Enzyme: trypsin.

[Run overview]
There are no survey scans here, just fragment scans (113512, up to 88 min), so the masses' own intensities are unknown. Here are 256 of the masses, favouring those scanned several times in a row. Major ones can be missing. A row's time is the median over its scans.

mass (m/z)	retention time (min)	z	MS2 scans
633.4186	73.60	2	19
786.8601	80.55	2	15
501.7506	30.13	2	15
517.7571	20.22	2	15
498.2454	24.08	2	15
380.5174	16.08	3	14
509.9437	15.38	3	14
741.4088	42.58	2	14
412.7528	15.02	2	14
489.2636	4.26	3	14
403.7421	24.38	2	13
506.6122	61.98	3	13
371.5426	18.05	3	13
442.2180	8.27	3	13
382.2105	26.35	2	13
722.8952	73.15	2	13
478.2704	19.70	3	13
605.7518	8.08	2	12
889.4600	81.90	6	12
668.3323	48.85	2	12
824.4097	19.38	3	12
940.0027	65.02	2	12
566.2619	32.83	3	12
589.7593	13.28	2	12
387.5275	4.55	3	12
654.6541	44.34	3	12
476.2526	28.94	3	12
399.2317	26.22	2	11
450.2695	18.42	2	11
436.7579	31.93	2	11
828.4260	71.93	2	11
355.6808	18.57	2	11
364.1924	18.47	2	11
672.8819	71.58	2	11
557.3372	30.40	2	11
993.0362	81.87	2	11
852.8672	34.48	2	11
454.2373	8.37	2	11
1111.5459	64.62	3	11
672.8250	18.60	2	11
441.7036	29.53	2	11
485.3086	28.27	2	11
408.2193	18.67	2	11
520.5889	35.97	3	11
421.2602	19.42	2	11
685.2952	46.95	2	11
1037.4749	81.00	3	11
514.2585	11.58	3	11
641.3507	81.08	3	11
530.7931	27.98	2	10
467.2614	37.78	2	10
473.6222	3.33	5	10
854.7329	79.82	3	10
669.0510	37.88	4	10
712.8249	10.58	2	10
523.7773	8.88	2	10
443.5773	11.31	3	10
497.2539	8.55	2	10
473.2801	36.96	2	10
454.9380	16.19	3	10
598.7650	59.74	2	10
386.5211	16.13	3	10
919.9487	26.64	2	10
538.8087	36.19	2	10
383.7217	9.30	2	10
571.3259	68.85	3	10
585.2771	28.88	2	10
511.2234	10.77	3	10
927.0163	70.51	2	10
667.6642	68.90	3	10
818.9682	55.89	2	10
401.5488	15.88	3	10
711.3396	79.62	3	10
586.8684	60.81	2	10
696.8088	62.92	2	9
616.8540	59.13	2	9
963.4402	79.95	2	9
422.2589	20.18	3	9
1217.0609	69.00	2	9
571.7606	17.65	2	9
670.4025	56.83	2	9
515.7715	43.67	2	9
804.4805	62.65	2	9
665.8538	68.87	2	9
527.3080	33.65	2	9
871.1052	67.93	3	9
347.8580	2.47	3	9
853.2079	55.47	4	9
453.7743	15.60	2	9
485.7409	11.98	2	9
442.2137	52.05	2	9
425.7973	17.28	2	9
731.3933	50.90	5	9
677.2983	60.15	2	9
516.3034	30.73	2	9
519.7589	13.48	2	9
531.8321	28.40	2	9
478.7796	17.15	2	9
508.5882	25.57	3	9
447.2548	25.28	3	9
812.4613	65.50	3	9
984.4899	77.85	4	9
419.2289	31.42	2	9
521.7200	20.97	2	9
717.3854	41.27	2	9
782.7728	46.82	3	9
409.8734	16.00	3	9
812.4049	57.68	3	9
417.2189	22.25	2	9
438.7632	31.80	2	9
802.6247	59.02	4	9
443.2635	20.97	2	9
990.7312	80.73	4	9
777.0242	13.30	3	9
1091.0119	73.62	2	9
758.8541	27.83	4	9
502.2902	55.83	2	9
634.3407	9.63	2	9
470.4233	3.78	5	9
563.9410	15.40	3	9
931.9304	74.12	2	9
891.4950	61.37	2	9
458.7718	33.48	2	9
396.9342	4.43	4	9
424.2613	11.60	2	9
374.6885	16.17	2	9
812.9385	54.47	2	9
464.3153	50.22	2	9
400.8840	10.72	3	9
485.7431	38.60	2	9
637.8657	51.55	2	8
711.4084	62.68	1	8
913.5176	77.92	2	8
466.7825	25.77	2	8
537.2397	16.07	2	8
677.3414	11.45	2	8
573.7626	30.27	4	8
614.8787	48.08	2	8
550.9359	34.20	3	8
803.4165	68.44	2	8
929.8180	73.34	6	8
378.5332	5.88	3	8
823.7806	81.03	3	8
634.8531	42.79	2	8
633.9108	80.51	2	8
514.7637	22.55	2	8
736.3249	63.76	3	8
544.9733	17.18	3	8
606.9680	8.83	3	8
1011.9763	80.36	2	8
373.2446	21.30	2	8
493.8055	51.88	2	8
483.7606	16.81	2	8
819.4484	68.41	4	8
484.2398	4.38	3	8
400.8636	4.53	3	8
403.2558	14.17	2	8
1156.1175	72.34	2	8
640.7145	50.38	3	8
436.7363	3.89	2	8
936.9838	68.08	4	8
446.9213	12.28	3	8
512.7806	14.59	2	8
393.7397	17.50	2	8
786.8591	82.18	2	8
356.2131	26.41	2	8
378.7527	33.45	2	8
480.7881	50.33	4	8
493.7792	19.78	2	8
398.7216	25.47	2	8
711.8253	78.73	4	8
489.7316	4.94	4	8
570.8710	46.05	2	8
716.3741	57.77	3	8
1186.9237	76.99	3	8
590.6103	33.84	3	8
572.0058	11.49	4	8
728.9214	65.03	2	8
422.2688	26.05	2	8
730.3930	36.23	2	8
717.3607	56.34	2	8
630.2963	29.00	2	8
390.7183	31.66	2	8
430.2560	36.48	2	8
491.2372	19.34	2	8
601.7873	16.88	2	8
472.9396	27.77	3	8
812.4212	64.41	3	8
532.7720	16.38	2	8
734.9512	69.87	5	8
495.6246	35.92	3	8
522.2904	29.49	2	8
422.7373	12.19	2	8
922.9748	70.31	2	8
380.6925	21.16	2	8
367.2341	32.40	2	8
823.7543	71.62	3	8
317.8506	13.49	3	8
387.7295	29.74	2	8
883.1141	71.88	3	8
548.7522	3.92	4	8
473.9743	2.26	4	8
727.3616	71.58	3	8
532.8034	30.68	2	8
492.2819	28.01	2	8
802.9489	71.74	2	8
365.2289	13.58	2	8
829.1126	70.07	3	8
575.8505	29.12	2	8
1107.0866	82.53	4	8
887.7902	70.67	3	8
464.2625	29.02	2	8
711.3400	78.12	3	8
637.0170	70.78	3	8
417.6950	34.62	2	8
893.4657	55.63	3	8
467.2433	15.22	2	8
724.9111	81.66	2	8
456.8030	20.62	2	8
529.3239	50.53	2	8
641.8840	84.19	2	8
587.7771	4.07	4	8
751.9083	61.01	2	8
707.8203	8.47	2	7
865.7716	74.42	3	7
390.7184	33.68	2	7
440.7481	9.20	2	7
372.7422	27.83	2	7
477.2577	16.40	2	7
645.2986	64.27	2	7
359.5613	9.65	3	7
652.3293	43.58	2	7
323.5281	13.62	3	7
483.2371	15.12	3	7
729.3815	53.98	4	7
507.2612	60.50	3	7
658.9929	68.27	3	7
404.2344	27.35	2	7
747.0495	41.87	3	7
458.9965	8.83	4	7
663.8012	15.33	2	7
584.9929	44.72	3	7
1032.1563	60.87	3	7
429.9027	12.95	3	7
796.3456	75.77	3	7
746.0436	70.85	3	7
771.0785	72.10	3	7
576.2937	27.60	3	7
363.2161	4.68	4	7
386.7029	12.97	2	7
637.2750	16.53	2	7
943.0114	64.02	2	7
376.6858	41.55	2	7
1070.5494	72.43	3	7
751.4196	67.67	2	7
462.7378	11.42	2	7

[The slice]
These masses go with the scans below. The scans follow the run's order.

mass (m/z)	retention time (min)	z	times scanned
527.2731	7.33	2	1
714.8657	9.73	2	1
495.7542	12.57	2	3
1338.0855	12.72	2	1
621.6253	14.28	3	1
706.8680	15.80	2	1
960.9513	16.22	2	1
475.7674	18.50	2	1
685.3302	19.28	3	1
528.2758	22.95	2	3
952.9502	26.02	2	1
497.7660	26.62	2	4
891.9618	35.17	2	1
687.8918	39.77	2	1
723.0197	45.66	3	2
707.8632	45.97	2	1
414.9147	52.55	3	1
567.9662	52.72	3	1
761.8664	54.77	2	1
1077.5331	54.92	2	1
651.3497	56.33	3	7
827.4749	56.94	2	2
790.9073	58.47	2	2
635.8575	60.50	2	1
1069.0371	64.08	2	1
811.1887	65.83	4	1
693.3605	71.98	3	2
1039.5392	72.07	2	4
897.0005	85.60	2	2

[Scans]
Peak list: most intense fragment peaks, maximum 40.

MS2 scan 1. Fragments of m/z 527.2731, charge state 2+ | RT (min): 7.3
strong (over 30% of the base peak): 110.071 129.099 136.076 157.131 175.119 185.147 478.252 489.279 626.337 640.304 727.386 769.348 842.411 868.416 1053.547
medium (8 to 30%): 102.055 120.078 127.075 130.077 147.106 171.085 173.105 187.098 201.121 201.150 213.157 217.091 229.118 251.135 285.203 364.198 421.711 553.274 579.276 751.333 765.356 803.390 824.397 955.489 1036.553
Peptide call: ALVESTYNR selected as M+1, 99%
Fragment matches:
769.348: y_6
868.416: y_7
640.304: y_5
157.131: a_2
136.076: immonium Y
175.119: y_1
102.055: immonium E
553.274: y_4
751.333: y_6-18

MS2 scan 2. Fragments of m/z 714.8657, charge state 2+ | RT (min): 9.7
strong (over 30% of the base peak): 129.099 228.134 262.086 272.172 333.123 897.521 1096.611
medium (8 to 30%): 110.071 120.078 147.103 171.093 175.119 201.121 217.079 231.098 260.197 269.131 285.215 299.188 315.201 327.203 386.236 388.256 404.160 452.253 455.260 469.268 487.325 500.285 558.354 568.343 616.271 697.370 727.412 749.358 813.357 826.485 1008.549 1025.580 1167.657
Peptide call: M[+15.9949]NAAQAVNINAPAK, 99%
Fragment matches:
333.123: b_3
262.086: b_2
897.521: y_9
1096.611: y_11
327.203: int(VNI)
315.201: y_3
727.412: y_7
1025.580: y_10
826.485: y_8
201.121: y_2-17
500.285: y_5
1167.657: y_12
1008.549: y_10-17
404.160: b_4
386.236: y_4

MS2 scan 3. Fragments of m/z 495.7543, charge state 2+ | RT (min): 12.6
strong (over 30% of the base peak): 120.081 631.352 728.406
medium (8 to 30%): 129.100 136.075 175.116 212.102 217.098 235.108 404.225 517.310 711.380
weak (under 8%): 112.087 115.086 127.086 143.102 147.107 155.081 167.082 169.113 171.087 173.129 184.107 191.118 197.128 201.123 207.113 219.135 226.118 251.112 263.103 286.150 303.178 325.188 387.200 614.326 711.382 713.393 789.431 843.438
Peptide call: FDPNLTQR, 99%
Fragment matches:
728.406: y_6
631.352: y_5
120.081: immonium F
517.310: y_4
235.108: a_2
212.102: int(PN)
404.225: y_3
711.380: y_6-17
175.116: y_1
263.103: b_2
614.326: y_5-17
303.178: y_2
843.438: y_7
325.188: int(PNL)
184.107: int(PN-28)
286.150: y_2-17
387.200: y_3-17
112.087: immonium R-17

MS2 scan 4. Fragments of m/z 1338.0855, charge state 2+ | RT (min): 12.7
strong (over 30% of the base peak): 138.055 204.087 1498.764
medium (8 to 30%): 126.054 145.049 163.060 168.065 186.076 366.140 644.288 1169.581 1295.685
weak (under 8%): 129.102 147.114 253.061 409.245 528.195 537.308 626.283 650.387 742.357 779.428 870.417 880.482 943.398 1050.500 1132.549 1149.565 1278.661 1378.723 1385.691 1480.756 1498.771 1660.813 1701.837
Peptide call: LSN[+1378.4757]TTELQYVK selected as M+1, 90%
Fragment matches:
1498.764: Y1
204.087: ox HexNAc
138.055: ox HexNAc fragment
168.065: ox HexNAc-2H2O
1295.685: Y0
366.140: ox HexHexNAc
186.076: ox HexNAc-H2O
650.387: y_5
528.195: ox Hex2HexNAc
880.482: y_7
537.308: y_4
1149.565: b_10
1132.549: b_10-17
870.417: b_8-17
129.102: y_1-18
1701.837: Y2
1050.500: b_9
409.245: y_3
779.428: y_6
742.357: b_7-17
147.114: y_1

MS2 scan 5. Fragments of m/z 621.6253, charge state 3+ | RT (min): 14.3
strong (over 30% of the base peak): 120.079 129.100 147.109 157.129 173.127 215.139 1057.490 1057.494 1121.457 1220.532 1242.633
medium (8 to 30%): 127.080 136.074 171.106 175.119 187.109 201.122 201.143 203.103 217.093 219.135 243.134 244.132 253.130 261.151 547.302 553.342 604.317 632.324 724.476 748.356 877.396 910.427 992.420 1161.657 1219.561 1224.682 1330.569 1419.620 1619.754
Peptide call: LESLAQVEDEDEDKNK selected as M+1, 98%
Fragment matches:
215.139: a_2
1121.457: y_9
1220.532: y_10
243.134: b_2
1419.620: y_12
992.420: y_8
1330.569: y_11-18
1619.754: y_14
748.356: y_6
877.396: y_7
244.132: y_2-17
261.151: y_2

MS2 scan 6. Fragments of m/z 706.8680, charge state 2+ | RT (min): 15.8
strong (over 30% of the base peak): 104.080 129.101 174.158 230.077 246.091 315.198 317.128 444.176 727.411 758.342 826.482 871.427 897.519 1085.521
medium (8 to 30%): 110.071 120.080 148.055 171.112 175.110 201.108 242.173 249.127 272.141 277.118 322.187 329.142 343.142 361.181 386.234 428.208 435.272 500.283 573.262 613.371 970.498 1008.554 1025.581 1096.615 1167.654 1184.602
Relative to scan 2, this peptide measures about 16.00 Da lighter. Shared peaks include scan 2's y_4, y_5, y_7, y_8, y_9, y_10, y_11 and y_12. Shifted by that mass: scan 2's b_2 to 246.091, b_3 to 317.128.
Peptide call: MNAAQAVNINAPAK, 99%
Fragment matches:
317.128: b_3
246.091: b_2
897.519: y_9
315.198: y_3
826.482: y_8
727.411: y_7
1025.581: y_10
1096.615: y_11
1008.554: y_10-17
500.283: y_5
386.234: y_4
1167.654: y_12
613.371: y_6

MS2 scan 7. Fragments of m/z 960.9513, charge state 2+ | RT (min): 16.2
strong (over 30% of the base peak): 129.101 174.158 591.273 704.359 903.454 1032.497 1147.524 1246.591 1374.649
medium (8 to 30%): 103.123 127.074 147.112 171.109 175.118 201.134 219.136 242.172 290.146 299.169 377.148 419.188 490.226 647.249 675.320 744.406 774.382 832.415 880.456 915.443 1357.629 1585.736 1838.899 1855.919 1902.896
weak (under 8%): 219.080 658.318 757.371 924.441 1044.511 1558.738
Peptide call: LGQTM[+15.9949]QVDEAQLTAEDR, 99%
Fragment matches:
1147.524: y_10
1246.591: y_11
1374.649: y_12
903.454: y_8
591.273: y_5
1032.497: y_9
704.359: y_6
832.415: y_7
175.118: y_1
490.226: y_4
1357.629: y_12-17
299.169: b_3
419.188: y_3
290.146: y_2
377.148: int(QTM[+15.9949])
774.382: b_7
1558.738: y_14-64

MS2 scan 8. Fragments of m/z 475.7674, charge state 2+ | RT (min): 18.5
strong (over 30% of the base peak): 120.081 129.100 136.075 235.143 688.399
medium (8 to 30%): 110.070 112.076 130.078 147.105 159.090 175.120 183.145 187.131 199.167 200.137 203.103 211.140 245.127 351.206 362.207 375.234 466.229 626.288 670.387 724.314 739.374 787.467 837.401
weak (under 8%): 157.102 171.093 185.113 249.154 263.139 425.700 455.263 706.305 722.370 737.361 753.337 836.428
Peptide call: YVGTILER, 55%; alternatively anything else, 45%
Fragment matches:
688.399: y_6
136.075: immonium Y
235.143: a_2
175.120: y_1
787.467: y_7
245.127: b_2-18
670.387: y_6-18
263.139: b_2

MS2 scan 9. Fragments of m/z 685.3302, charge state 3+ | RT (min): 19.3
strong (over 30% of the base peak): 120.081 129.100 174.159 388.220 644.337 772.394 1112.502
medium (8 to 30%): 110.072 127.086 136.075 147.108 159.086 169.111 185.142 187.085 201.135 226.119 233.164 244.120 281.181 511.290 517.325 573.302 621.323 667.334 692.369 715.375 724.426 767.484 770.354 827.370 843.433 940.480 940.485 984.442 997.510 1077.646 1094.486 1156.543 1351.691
Peptide call: LHYGHPDFINATYM[+15.9949]TTR selected as M+1, 50%; alternatively anything else, 50%
Fragment matches:
120.081: immonium F
110.072: immonium H
136.075: immonium Y
770.354: y_6-18

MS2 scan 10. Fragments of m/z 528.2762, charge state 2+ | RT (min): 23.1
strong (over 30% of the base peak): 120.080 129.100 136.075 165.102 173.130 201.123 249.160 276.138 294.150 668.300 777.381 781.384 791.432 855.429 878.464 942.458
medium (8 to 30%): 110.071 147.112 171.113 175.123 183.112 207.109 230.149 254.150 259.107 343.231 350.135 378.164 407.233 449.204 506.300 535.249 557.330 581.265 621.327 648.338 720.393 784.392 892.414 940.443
Peptide call: ISAYDVIM[+15.9949]K, 99%
Fragment matches:
942.458: y_8
136.075: immonium Y
129.100: y_1-18
878.464: y_8-64
173.130: a_2
294.150: y_2
276.138: y_2-18
791.432: y_7-64
855.429: y_7
201.123: b_2
784.392: y_6
621.327: y_5
183.112: b_2-18
407.233: y_3
720.393: y_6-64
147.112: y_1
506.300: y_4
254.150: b_3-18
557.330: y_5-64
350.135: int(AYD)
449.204: int(AYDV)
343.231: y_3-64
230.149: y_2-64
378.164: int(YDV)

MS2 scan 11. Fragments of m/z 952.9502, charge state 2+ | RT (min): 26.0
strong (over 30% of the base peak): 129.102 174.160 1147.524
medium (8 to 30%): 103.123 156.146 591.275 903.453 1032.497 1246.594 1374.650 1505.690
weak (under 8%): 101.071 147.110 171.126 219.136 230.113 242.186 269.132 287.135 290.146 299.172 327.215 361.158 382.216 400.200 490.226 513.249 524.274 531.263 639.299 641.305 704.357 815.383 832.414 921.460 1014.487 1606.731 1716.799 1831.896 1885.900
Relative to scan 7, the neutral mass is about 16.00 Da lighter. Shared peaks include scan 7's y_5, y_6, y_7, y_8, y_9, y_10, y_11 and y_12.
Peptide call: LGQTMQVDEAQLTAEDR, 99%
Fragment matches:
1147.524: y_10
1246.594: y_11
1374.650: y_12
903.453: y_8
1032.497: y_9
1505.690: y_13
591.275: y_5
704.357: y_6
832.414: y_7
101.071: immonium Q
1606.731: y_14
299.172: b_3
490.226: y_4
1716.799: y_15-18
290.146: y_2
513.249: b_5-18
531.263: b_5
641.305: b_6-18
815.383: y_7-17
1014.487: y_9-18
230.113: int(QT)
287.135: int(GQT)

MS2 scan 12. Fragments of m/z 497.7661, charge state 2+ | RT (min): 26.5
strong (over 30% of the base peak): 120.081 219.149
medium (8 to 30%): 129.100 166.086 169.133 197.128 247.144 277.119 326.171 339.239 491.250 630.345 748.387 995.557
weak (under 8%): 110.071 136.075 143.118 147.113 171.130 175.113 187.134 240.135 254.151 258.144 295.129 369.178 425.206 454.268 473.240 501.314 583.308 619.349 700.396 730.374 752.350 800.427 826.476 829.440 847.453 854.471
Peptide call: FVEKPVEF, 99%
Fragment matches:
120.081: immonium F
219.149: a_2
491.250: y_4
166.086: y_1
326.171: int(PVE)
169.133: int(PV-28)
748.387: y_6
277.119: y_2-18
197.128: int(PV)
247.144: b_2
454.268: int(VEKP)
240.135: int(EK-18)
847.453: y_7
730.374: y_6-18
619.349: y_5
258.144: int(EK)
473.240: y_4-18
295.129: y_2
829.440: b_7
700.396: b_6

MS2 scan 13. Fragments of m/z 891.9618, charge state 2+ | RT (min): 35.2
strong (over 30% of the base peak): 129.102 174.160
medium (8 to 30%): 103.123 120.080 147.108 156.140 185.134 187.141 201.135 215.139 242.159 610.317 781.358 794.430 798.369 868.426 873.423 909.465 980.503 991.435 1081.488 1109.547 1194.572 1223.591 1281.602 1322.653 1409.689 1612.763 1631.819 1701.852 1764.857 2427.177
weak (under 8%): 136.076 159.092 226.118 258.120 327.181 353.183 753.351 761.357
Peptide call: TLGTSVNEADAIAAASYK selected as M+1, 90%
Fragment matches:
129.102: y_1-18
1223.591: y_12
187.141: a_2
980.503: y_10
215.139: b_2
610.317: y_6
1409.689: y_14
909.465: y_9
873.423: b_9
1109.547: y_11
794.430: y_8
1322.653: y_13
136.076: immonium Y

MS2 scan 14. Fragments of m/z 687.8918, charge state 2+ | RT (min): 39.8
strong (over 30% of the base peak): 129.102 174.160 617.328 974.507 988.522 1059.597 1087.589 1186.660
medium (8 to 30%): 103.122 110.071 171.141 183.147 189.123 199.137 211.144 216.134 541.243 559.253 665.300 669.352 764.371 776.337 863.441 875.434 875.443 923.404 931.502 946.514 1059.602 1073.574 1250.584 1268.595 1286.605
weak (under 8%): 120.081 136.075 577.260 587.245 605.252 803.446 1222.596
Peptide call: LPLVGGHEGAGVVVA, 80%; alternatively anything else, 20%
Fragment matches:
988.522: b_11
1087.589: b_12
1059.597: a_12
1186.660: b_13
110.071: immonium H
189.123: y_2
211.144: b_2
931.502: b_10
183.147: a_2
803.446: b_8

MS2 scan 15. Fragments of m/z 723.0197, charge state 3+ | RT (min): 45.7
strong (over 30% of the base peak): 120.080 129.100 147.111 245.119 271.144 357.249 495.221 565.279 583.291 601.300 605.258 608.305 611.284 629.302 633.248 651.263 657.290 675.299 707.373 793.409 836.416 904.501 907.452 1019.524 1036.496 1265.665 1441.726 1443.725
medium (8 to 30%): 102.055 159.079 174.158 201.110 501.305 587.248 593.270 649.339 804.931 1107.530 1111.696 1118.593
Peptide call: DANEEPFVFVDPNHPQLAK, 90%
Fragment matches:
904.501: y_8
1019.524: y_9
1265.665: y_11
120.080: immonium F
147.111: y_1
102.055: immonium E
1118.593: y_10
804.931: y_14(2+)
159.079: a_2

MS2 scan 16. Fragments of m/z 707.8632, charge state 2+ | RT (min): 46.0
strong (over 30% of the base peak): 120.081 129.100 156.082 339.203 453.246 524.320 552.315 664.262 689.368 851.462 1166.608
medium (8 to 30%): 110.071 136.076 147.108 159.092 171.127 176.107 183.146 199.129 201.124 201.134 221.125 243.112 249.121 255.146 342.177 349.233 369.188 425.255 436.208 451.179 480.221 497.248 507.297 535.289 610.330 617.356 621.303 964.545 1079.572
Peptide call: FTSDIYAESILR, 90%
Fragment matches:
851.462: y_7
1166.608: y_10
120.081: immonium F
221.125: a_2
136.076: immonium Y
964.545: y_8
249.121: b_2
1079.572: y_9
617.356: y_5
451.179: b_4

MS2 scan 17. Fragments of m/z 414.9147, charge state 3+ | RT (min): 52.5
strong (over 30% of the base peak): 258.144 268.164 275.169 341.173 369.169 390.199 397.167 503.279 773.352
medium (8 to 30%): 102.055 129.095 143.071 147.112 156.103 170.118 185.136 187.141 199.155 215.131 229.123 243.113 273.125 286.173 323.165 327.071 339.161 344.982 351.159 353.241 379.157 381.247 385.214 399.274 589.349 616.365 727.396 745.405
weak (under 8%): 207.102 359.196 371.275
Peptide call: LATIVEIIDQK, 99%
Fragment matches:
503.279: y_4
268.164: b_3-18
390.199: y_3
258.144: y_2-17
275.169: y_2
102.055: immonium E
286.173: b_3
381.247: b_4-18
616.365: y_5
745.405: y_6
147.112: y_1
727.396: y_6-18

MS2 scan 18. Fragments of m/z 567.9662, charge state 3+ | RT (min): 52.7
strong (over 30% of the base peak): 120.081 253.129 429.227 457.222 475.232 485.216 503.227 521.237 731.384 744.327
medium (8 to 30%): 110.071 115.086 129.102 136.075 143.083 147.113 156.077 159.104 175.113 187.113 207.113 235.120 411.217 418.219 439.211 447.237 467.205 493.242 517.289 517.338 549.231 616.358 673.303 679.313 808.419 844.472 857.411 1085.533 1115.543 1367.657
Peptide call: ATFHTDAIIDVVGWR selected as M+1, 99%
Fragment matches:
457.222: b_4
120.081: immonium F
429.227: a_4
731.384: y_6
744.327: b_7
857.411: b_8
517.289: y_4
439.211: b_4-18
418.219: y_3
110.071: immonium H
616.358: y_5
844.472: y_7
1085.533: b_10
673.303: b_6

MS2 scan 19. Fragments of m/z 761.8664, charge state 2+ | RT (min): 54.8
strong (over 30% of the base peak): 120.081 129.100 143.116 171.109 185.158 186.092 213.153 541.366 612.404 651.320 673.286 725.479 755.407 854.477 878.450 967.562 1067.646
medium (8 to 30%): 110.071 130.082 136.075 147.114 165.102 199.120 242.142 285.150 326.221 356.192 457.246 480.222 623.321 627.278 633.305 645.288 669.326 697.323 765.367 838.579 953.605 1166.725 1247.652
Peptide call: DTSNNILNWGFNK, 90%
Fragment matches:
120.081: immonium F
651.320: y_5
878.450: y_7
147.114: y_1
765.367: y_6
627.278: b_6-18
645.288: b_6
Probably co-isolated: AVANVNDIIAPALIK, charge 2, m/z 761.45; its peaks: b_4 356.192, y_5 541.366, y_6 612.404, y_8 838.579, y_9 953.605, y_10 1067.646

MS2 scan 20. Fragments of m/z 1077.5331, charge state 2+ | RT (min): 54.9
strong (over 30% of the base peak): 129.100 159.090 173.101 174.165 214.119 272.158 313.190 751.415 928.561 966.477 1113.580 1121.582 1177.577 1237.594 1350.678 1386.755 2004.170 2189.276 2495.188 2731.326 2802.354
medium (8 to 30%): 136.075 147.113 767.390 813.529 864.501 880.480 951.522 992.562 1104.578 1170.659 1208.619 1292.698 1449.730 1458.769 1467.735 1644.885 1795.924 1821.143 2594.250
Peptide call: LYADASIEIPSDGLLEM[+15.9949]TAK selected as M+1, 40%; alternatively anything else, 60%
Fragment matches:
1177.577: y_11
1113.580: y_11-64
136.075: immonium Y
147.113: y_1

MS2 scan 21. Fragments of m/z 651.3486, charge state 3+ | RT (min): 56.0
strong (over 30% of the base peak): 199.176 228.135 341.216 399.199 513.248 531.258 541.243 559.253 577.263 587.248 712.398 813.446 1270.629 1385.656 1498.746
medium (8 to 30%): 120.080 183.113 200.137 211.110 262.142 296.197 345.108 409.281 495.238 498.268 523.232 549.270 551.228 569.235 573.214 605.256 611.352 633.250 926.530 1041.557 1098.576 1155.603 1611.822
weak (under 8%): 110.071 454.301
Peptide call: LNLILDDGGDLTTLVHDK, 99%
Fragment matches:
228.135: b_2
341.216: b_3
1385.656: y_13
813.446: y_7
399.199: y_3
1498.746: y_14
1270.629: y_12
712.398: y_6
1155.603: y_11
498.268: y_4
926.530: y_8
200.137: a_2
211.110: b_2-17
611.352: y_5
1098.576: y_10
262.142: y_2
1041.557: y_9
1611.822: y_15
454.301: b_4
110.071: immonium H

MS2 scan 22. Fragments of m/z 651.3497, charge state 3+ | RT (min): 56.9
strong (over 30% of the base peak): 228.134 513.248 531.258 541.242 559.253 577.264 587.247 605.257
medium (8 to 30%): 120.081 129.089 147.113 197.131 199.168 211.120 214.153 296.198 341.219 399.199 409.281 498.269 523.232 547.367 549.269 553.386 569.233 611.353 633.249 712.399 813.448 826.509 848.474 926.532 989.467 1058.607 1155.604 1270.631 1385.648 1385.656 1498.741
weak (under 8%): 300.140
Same precursor as scan 21. Shared peaks include that scan's y_5, y_6, y_7, y_8, y_11, y_12, y_13 and y_14.
Peptide call: LNLILDDGGDLTTLVHDK, 99%
Fragment matches:
228.134: b_2
1270.631: y_12
341.219: b_3
813.448: y_7
399.199: y_3
712.399: y_6
1385.656: y_13
498.269: y_4
1498.741: y_14
1155.604: y_11
611.353: y_5
147.113: y_1
926.532: y_8

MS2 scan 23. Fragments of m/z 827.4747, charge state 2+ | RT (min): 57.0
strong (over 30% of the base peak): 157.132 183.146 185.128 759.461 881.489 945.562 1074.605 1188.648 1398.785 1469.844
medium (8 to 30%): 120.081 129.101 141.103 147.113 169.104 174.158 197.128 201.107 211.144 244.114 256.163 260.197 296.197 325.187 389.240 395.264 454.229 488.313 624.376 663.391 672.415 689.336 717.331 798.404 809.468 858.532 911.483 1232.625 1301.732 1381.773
Peptide call: AIAPINESVSAIVELK, 99%
Fragment matches:
1188.648: y_11
1398.785: y_13
185.128: b_2
945.562: y_9
157.132: a_2
759.461: y_7
1074.605: y_10
211.144: int(PI)
129.101: y_1-18
395.264: int(IAPI)
858.532: y_8
1301.732: y_12
325.187: int(PIN)
488.313: y_4
147.113: y_1
260.197: y_2
454.229: int(PINE)
256.163: b_3
389.240: y_3

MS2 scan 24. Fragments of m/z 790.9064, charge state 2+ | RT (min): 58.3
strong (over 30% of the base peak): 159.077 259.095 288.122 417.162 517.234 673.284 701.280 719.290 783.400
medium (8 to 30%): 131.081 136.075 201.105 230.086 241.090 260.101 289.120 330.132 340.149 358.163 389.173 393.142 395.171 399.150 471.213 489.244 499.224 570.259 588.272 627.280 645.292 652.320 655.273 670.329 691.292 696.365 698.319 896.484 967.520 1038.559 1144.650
Peptide call: KHGYNTIVMGASFR, 35%; alternatively anything else, 65%
Fragment matches:
136.075: immonium Y

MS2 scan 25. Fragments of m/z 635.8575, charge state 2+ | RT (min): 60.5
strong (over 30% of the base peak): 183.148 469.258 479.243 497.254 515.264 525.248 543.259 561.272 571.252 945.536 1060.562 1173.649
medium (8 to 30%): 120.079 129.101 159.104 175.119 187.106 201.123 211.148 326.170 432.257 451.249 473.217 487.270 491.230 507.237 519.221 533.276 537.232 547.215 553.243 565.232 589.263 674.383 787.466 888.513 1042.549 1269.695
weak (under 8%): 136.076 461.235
Peptide call: PLDGTILEGVTR, 99%
Fragment matches:
1060.562: y_10
183.148: a_2
945.536: y_9
1173.649: y_11
674.383: y_6
787.466: y_7
432.257: y_4
326.170: b_3
888.513: y_8
1042.549: y_10-18
175.119: y_1

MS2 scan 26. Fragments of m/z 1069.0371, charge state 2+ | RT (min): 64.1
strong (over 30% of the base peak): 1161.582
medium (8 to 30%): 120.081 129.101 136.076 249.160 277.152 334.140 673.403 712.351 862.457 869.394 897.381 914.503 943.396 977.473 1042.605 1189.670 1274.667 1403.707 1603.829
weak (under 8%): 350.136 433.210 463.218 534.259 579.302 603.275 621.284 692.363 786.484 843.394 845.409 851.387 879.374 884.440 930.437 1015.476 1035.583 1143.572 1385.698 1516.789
Peptide call: LYADASIEIPSDGLLEMTAK, 90%
Fragment matches:
1161.582: y_11
1403.707: y_13
1274.667: y_12
277.152: b_2
136.076: immonium Y
249.160: a_2
1603.829: y_15
129.101: y_1-18
1143.572: y_11-18
603.275: b_6-18
350.136: int(YAD)
845.409: b_8-18
1516.789: y_14
463.218: b_4
433.210: y_4-17
692.363: y_6
621.284: b_6
534.259: b_5
1385.698: y_13-18

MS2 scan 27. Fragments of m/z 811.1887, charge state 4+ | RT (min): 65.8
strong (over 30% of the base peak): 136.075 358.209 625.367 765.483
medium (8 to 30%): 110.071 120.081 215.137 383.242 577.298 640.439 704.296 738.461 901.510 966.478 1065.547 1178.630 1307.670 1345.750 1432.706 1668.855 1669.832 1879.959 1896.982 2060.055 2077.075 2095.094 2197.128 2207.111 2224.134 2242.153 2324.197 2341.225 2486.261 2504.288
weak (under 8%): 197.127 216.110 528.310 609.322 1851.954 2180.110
Peptide call: QLLNSLHLETGEDVHPIPTFVYLPGLPGGK, 90%
Fragment matches:
625.367: y_7
358.209: y_4
136.075: immonium Y
2324.197: b_21-17
2224.134: b_20-18
1879.959: b_17-17
120.081: immonium F
2341.225: b_21
2242.153: b_20
110.071: immonium H
901.510: y_9
2486.261: b_22-18
2077.075: b_19-18
1669.832: b_15-17
1896.982: b_17
1432.706: b_13-18
1345.750: y_13
2504.288: b_22
2095.094: b_19
528.310: y_6
Probably co-isolated: GASVEIVDEIIADYK, charge 2, m/z 811.42; its peaks: y_5 609.322, y_8 966.478, y_9 1065.547, y_10 1178.630, y_11 1307.670

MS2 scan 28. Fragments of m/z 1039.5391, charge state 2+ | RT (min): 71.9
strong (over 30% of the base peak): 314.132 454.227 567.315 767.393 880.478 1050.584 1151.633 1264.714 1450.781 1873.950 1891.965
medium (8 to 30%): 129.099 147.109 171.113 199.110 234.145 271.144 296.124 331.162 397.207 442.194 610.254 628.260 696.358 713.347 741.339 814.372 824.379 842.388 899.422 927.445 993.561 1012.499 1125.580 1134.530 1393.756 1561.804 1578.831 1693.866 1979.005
Peptide call: VSPTDQGELTGILAELGYSK, 99%
Fragment matches:
1891.965: y_18
1151.633: y_11
1050.584: y_10
1450.781: y_14
880.478: y_8
1264.714: y_12
454.227: y_4
767.393: y_7
567.315: y_5
314.132: int(PTD)
1873.950: y_18-18
696.358: y_6
628.260: int(PTDQGE)
234.145: y_2
442.194: int(PTDQ)
1393.756: y_13
1693.866: y_16
993.561: y_9
1578.831: y_15
171.113: int(GI)
1979.005: y_19
397.207: y_3
296.124: int(PTD-18)
1561.804: y_15-17
927.445: b_9

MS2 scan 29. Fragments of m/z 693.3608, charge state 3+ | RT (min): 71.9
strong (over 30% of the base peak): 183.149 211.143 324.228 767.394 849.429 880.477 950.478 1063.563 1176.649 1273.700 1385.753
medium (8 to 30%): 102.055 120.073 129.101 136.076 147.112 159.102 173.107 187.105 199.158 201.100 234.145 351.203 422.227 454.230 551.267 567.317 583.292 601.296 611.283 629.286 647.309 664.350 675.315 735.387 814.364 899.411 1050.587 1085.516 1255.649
Same neutral mass as scan 28, in a different charge state and at about the same time. Shared peaks include scan 28's y_2, y_4, y_5, y_7, y_8 and y_10.
Peptide call: VSPTDQGELTGILAELGYSK, 99%
Fragment matches:
767.394: y_7
880.477: y_8
234.145: y_2
129.101: y_1-18
1050.587: y_10
567.317: y_5
187.105: b_2
454.230: y_4
147.112: y_1
1085.516: b_11
136.076: immonium Y
814.364: b_8
102.055: immonium E

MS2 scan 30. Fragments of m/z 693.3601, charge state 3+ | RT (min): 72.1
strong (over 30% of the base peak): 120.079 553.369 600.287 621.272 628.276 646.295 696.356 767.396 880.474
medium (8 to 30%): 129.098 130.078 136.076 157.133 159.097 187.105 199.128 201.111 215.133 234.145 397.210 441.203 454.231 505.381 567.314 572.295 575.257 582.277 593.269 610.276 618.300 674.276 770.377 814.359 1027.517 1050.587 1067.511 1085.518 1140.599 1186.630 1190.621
The same precursor as scan 29 and at about the same time. Shared peaks include scan 29's b_8, b_11, y_2, y_4, y_5, y_7, y_8 and y_10.
Peptide call: VSPTDQGELTGILAELGYSK, 99%
Fragment matches:
767.396: y_7
880.474: y_8
696.356: y_6
454.231: y_4
567.314: y_5
136.076: immonium Y
1050.587: y_10
187.105: b_2
1085.518: b_11
814.359: b_8
610.276: b_6-18
234.145: y_2
1067.511: b_11-18
397.210: y_3

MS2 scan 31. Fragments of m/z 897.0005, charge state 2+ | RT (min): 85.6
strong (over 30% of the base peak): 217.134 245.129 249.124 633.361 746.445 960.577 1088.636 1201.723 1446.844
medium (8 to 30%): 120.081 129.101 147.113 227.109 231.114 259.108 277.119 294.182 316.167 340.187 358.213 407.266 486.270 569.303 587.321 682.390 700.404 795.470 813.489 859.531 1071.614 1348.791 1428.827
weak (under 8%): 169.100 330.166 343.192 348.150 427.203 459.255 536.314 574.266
Peptide call: EFAPFLQTILPEIFK, 99%
Fragment matches:
633.361: y_5
960.577: y_8
245.129: int(PF)
217.134: int(PF-28)
1088.636: y_9
746.445: y_6
1201.723: y_10
249.124: a_2
1071.614: y_9-17
859.531: y_7
277.119: b_2
358.213: int(PFL)
486.270: int(PFLQ)
294.182: y_2
120.081: immonium F
340.187: int(LPE)
1348.791: y_11
407.266: y_3
147.113: y_1
700.404: int(PFLQTI)
259.108: b_2-18
1428.827: y_12-17
587.321: int(PFLQT)
316.167: int(FAP)
574.266: b_5-18
536.314: y_4

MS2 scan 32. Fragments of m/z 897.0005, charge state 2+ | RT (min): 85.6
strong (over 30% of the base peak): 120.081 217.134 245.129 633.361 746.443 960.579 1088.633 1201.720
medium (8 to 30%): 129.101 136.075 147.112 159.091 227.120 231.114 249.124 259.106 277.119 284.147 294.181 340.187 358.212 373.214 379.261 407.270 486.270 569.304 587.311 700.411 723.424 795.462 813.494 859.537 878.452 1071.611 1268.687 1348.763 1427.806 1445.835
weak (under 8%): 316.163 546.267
Same precursor as scan 31 and at about the same time. Recurring here: scan 31's y_3, y_5, y_6, y_7, y_8, y_9, y_10 and y_11.
Peptide call: EFAPFLQTILPEIFK, 99%
Fragment matches:
633.361: y_5
960.579: y_8
245.129: int(PF)
746.443: y_6
1088.633: y_9
1201.720: y_10
217.134: int(PF-28)
120.081: immonium F
1071.611: y_9-17
249.124: a_2
723.424: y_12(2+)
859.537: y_7
1445.835: y_12
294.181: y_2
358.212: int(PFL)
486.270: int(PFLQ)
277.119: b_2
147.112: y_1
340.187: int(LPE)
129.101: y_1-18
1348.763: y_11
1427.806: y_12-18
407.270: y_3
259.106: b_2-18

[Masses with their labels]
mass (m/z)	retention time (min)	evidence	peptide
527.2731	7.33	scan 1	ALVESTYNR selected as M+1
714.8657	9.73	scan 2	M[+15.9949]NAAQAVNINAPAK
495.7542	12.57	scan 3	FDPNLTQR
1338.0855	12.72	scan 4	LSN[+1378.4757]TTELQYVK selected as M+1
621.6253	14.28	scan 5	LESLAQVEDEDEDKNK selected as M+1
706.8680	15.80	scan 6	MNAAQAVNINAPAK
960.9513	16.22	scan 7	LGQTM[+15.9949]QVDEAQLTAEDR
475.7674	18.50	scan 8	YVGTILER (uncertain)
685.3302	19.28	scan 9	LHYGHPDFINATYM[+15.9949]TTR selected as M+1 (only a guess)
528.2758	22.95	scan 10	ISAYDVIM[+15.9949]K
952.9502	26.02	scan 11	LGQTMQVDEAQLTAEDR
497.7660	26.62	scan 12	FVEKPVEF
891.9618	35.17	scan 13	TLGTSVNEADAIAAASYK selected as M+1
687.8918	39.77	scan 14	LPLVGGHEGAGVVVA (uncertain)
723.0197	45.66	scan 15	DANEEPFVFVDPNHPQLAK
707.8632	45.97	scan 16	FTSDIYAESILR
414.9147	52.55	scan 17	LATIVEIIDQK
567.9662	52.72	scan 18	ATFHTDAIIDVVGWR selected as M+1
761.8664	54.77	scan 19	DTSNNILNWGFNK
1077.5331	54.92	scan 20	LYADASIEIPSDGLLEM[+15.9949]TAK selected as M+1 (only a guess)
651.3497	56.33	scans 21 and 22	LNLILDDGGDLTTLVHDK
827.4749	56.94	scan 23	AIAPINESVSAIVELK
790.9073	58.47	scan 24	KHGYNTIVMGASFR (only a guess)
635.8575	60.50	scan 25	PLDGTILEGVTR
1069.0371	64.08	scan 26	LYADASIEIPSDGLLEMTAK
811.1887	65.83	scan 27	QLLNSLHLETGEDVHPIPTFVYLPGLPGGK
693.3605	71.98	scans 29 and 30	VSPTDQGELTGILAELGYSK
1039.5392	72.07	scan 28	VSPTDQGELTGILAELGYSK
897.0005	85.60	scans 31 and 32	EFAPFLQTILPEIFK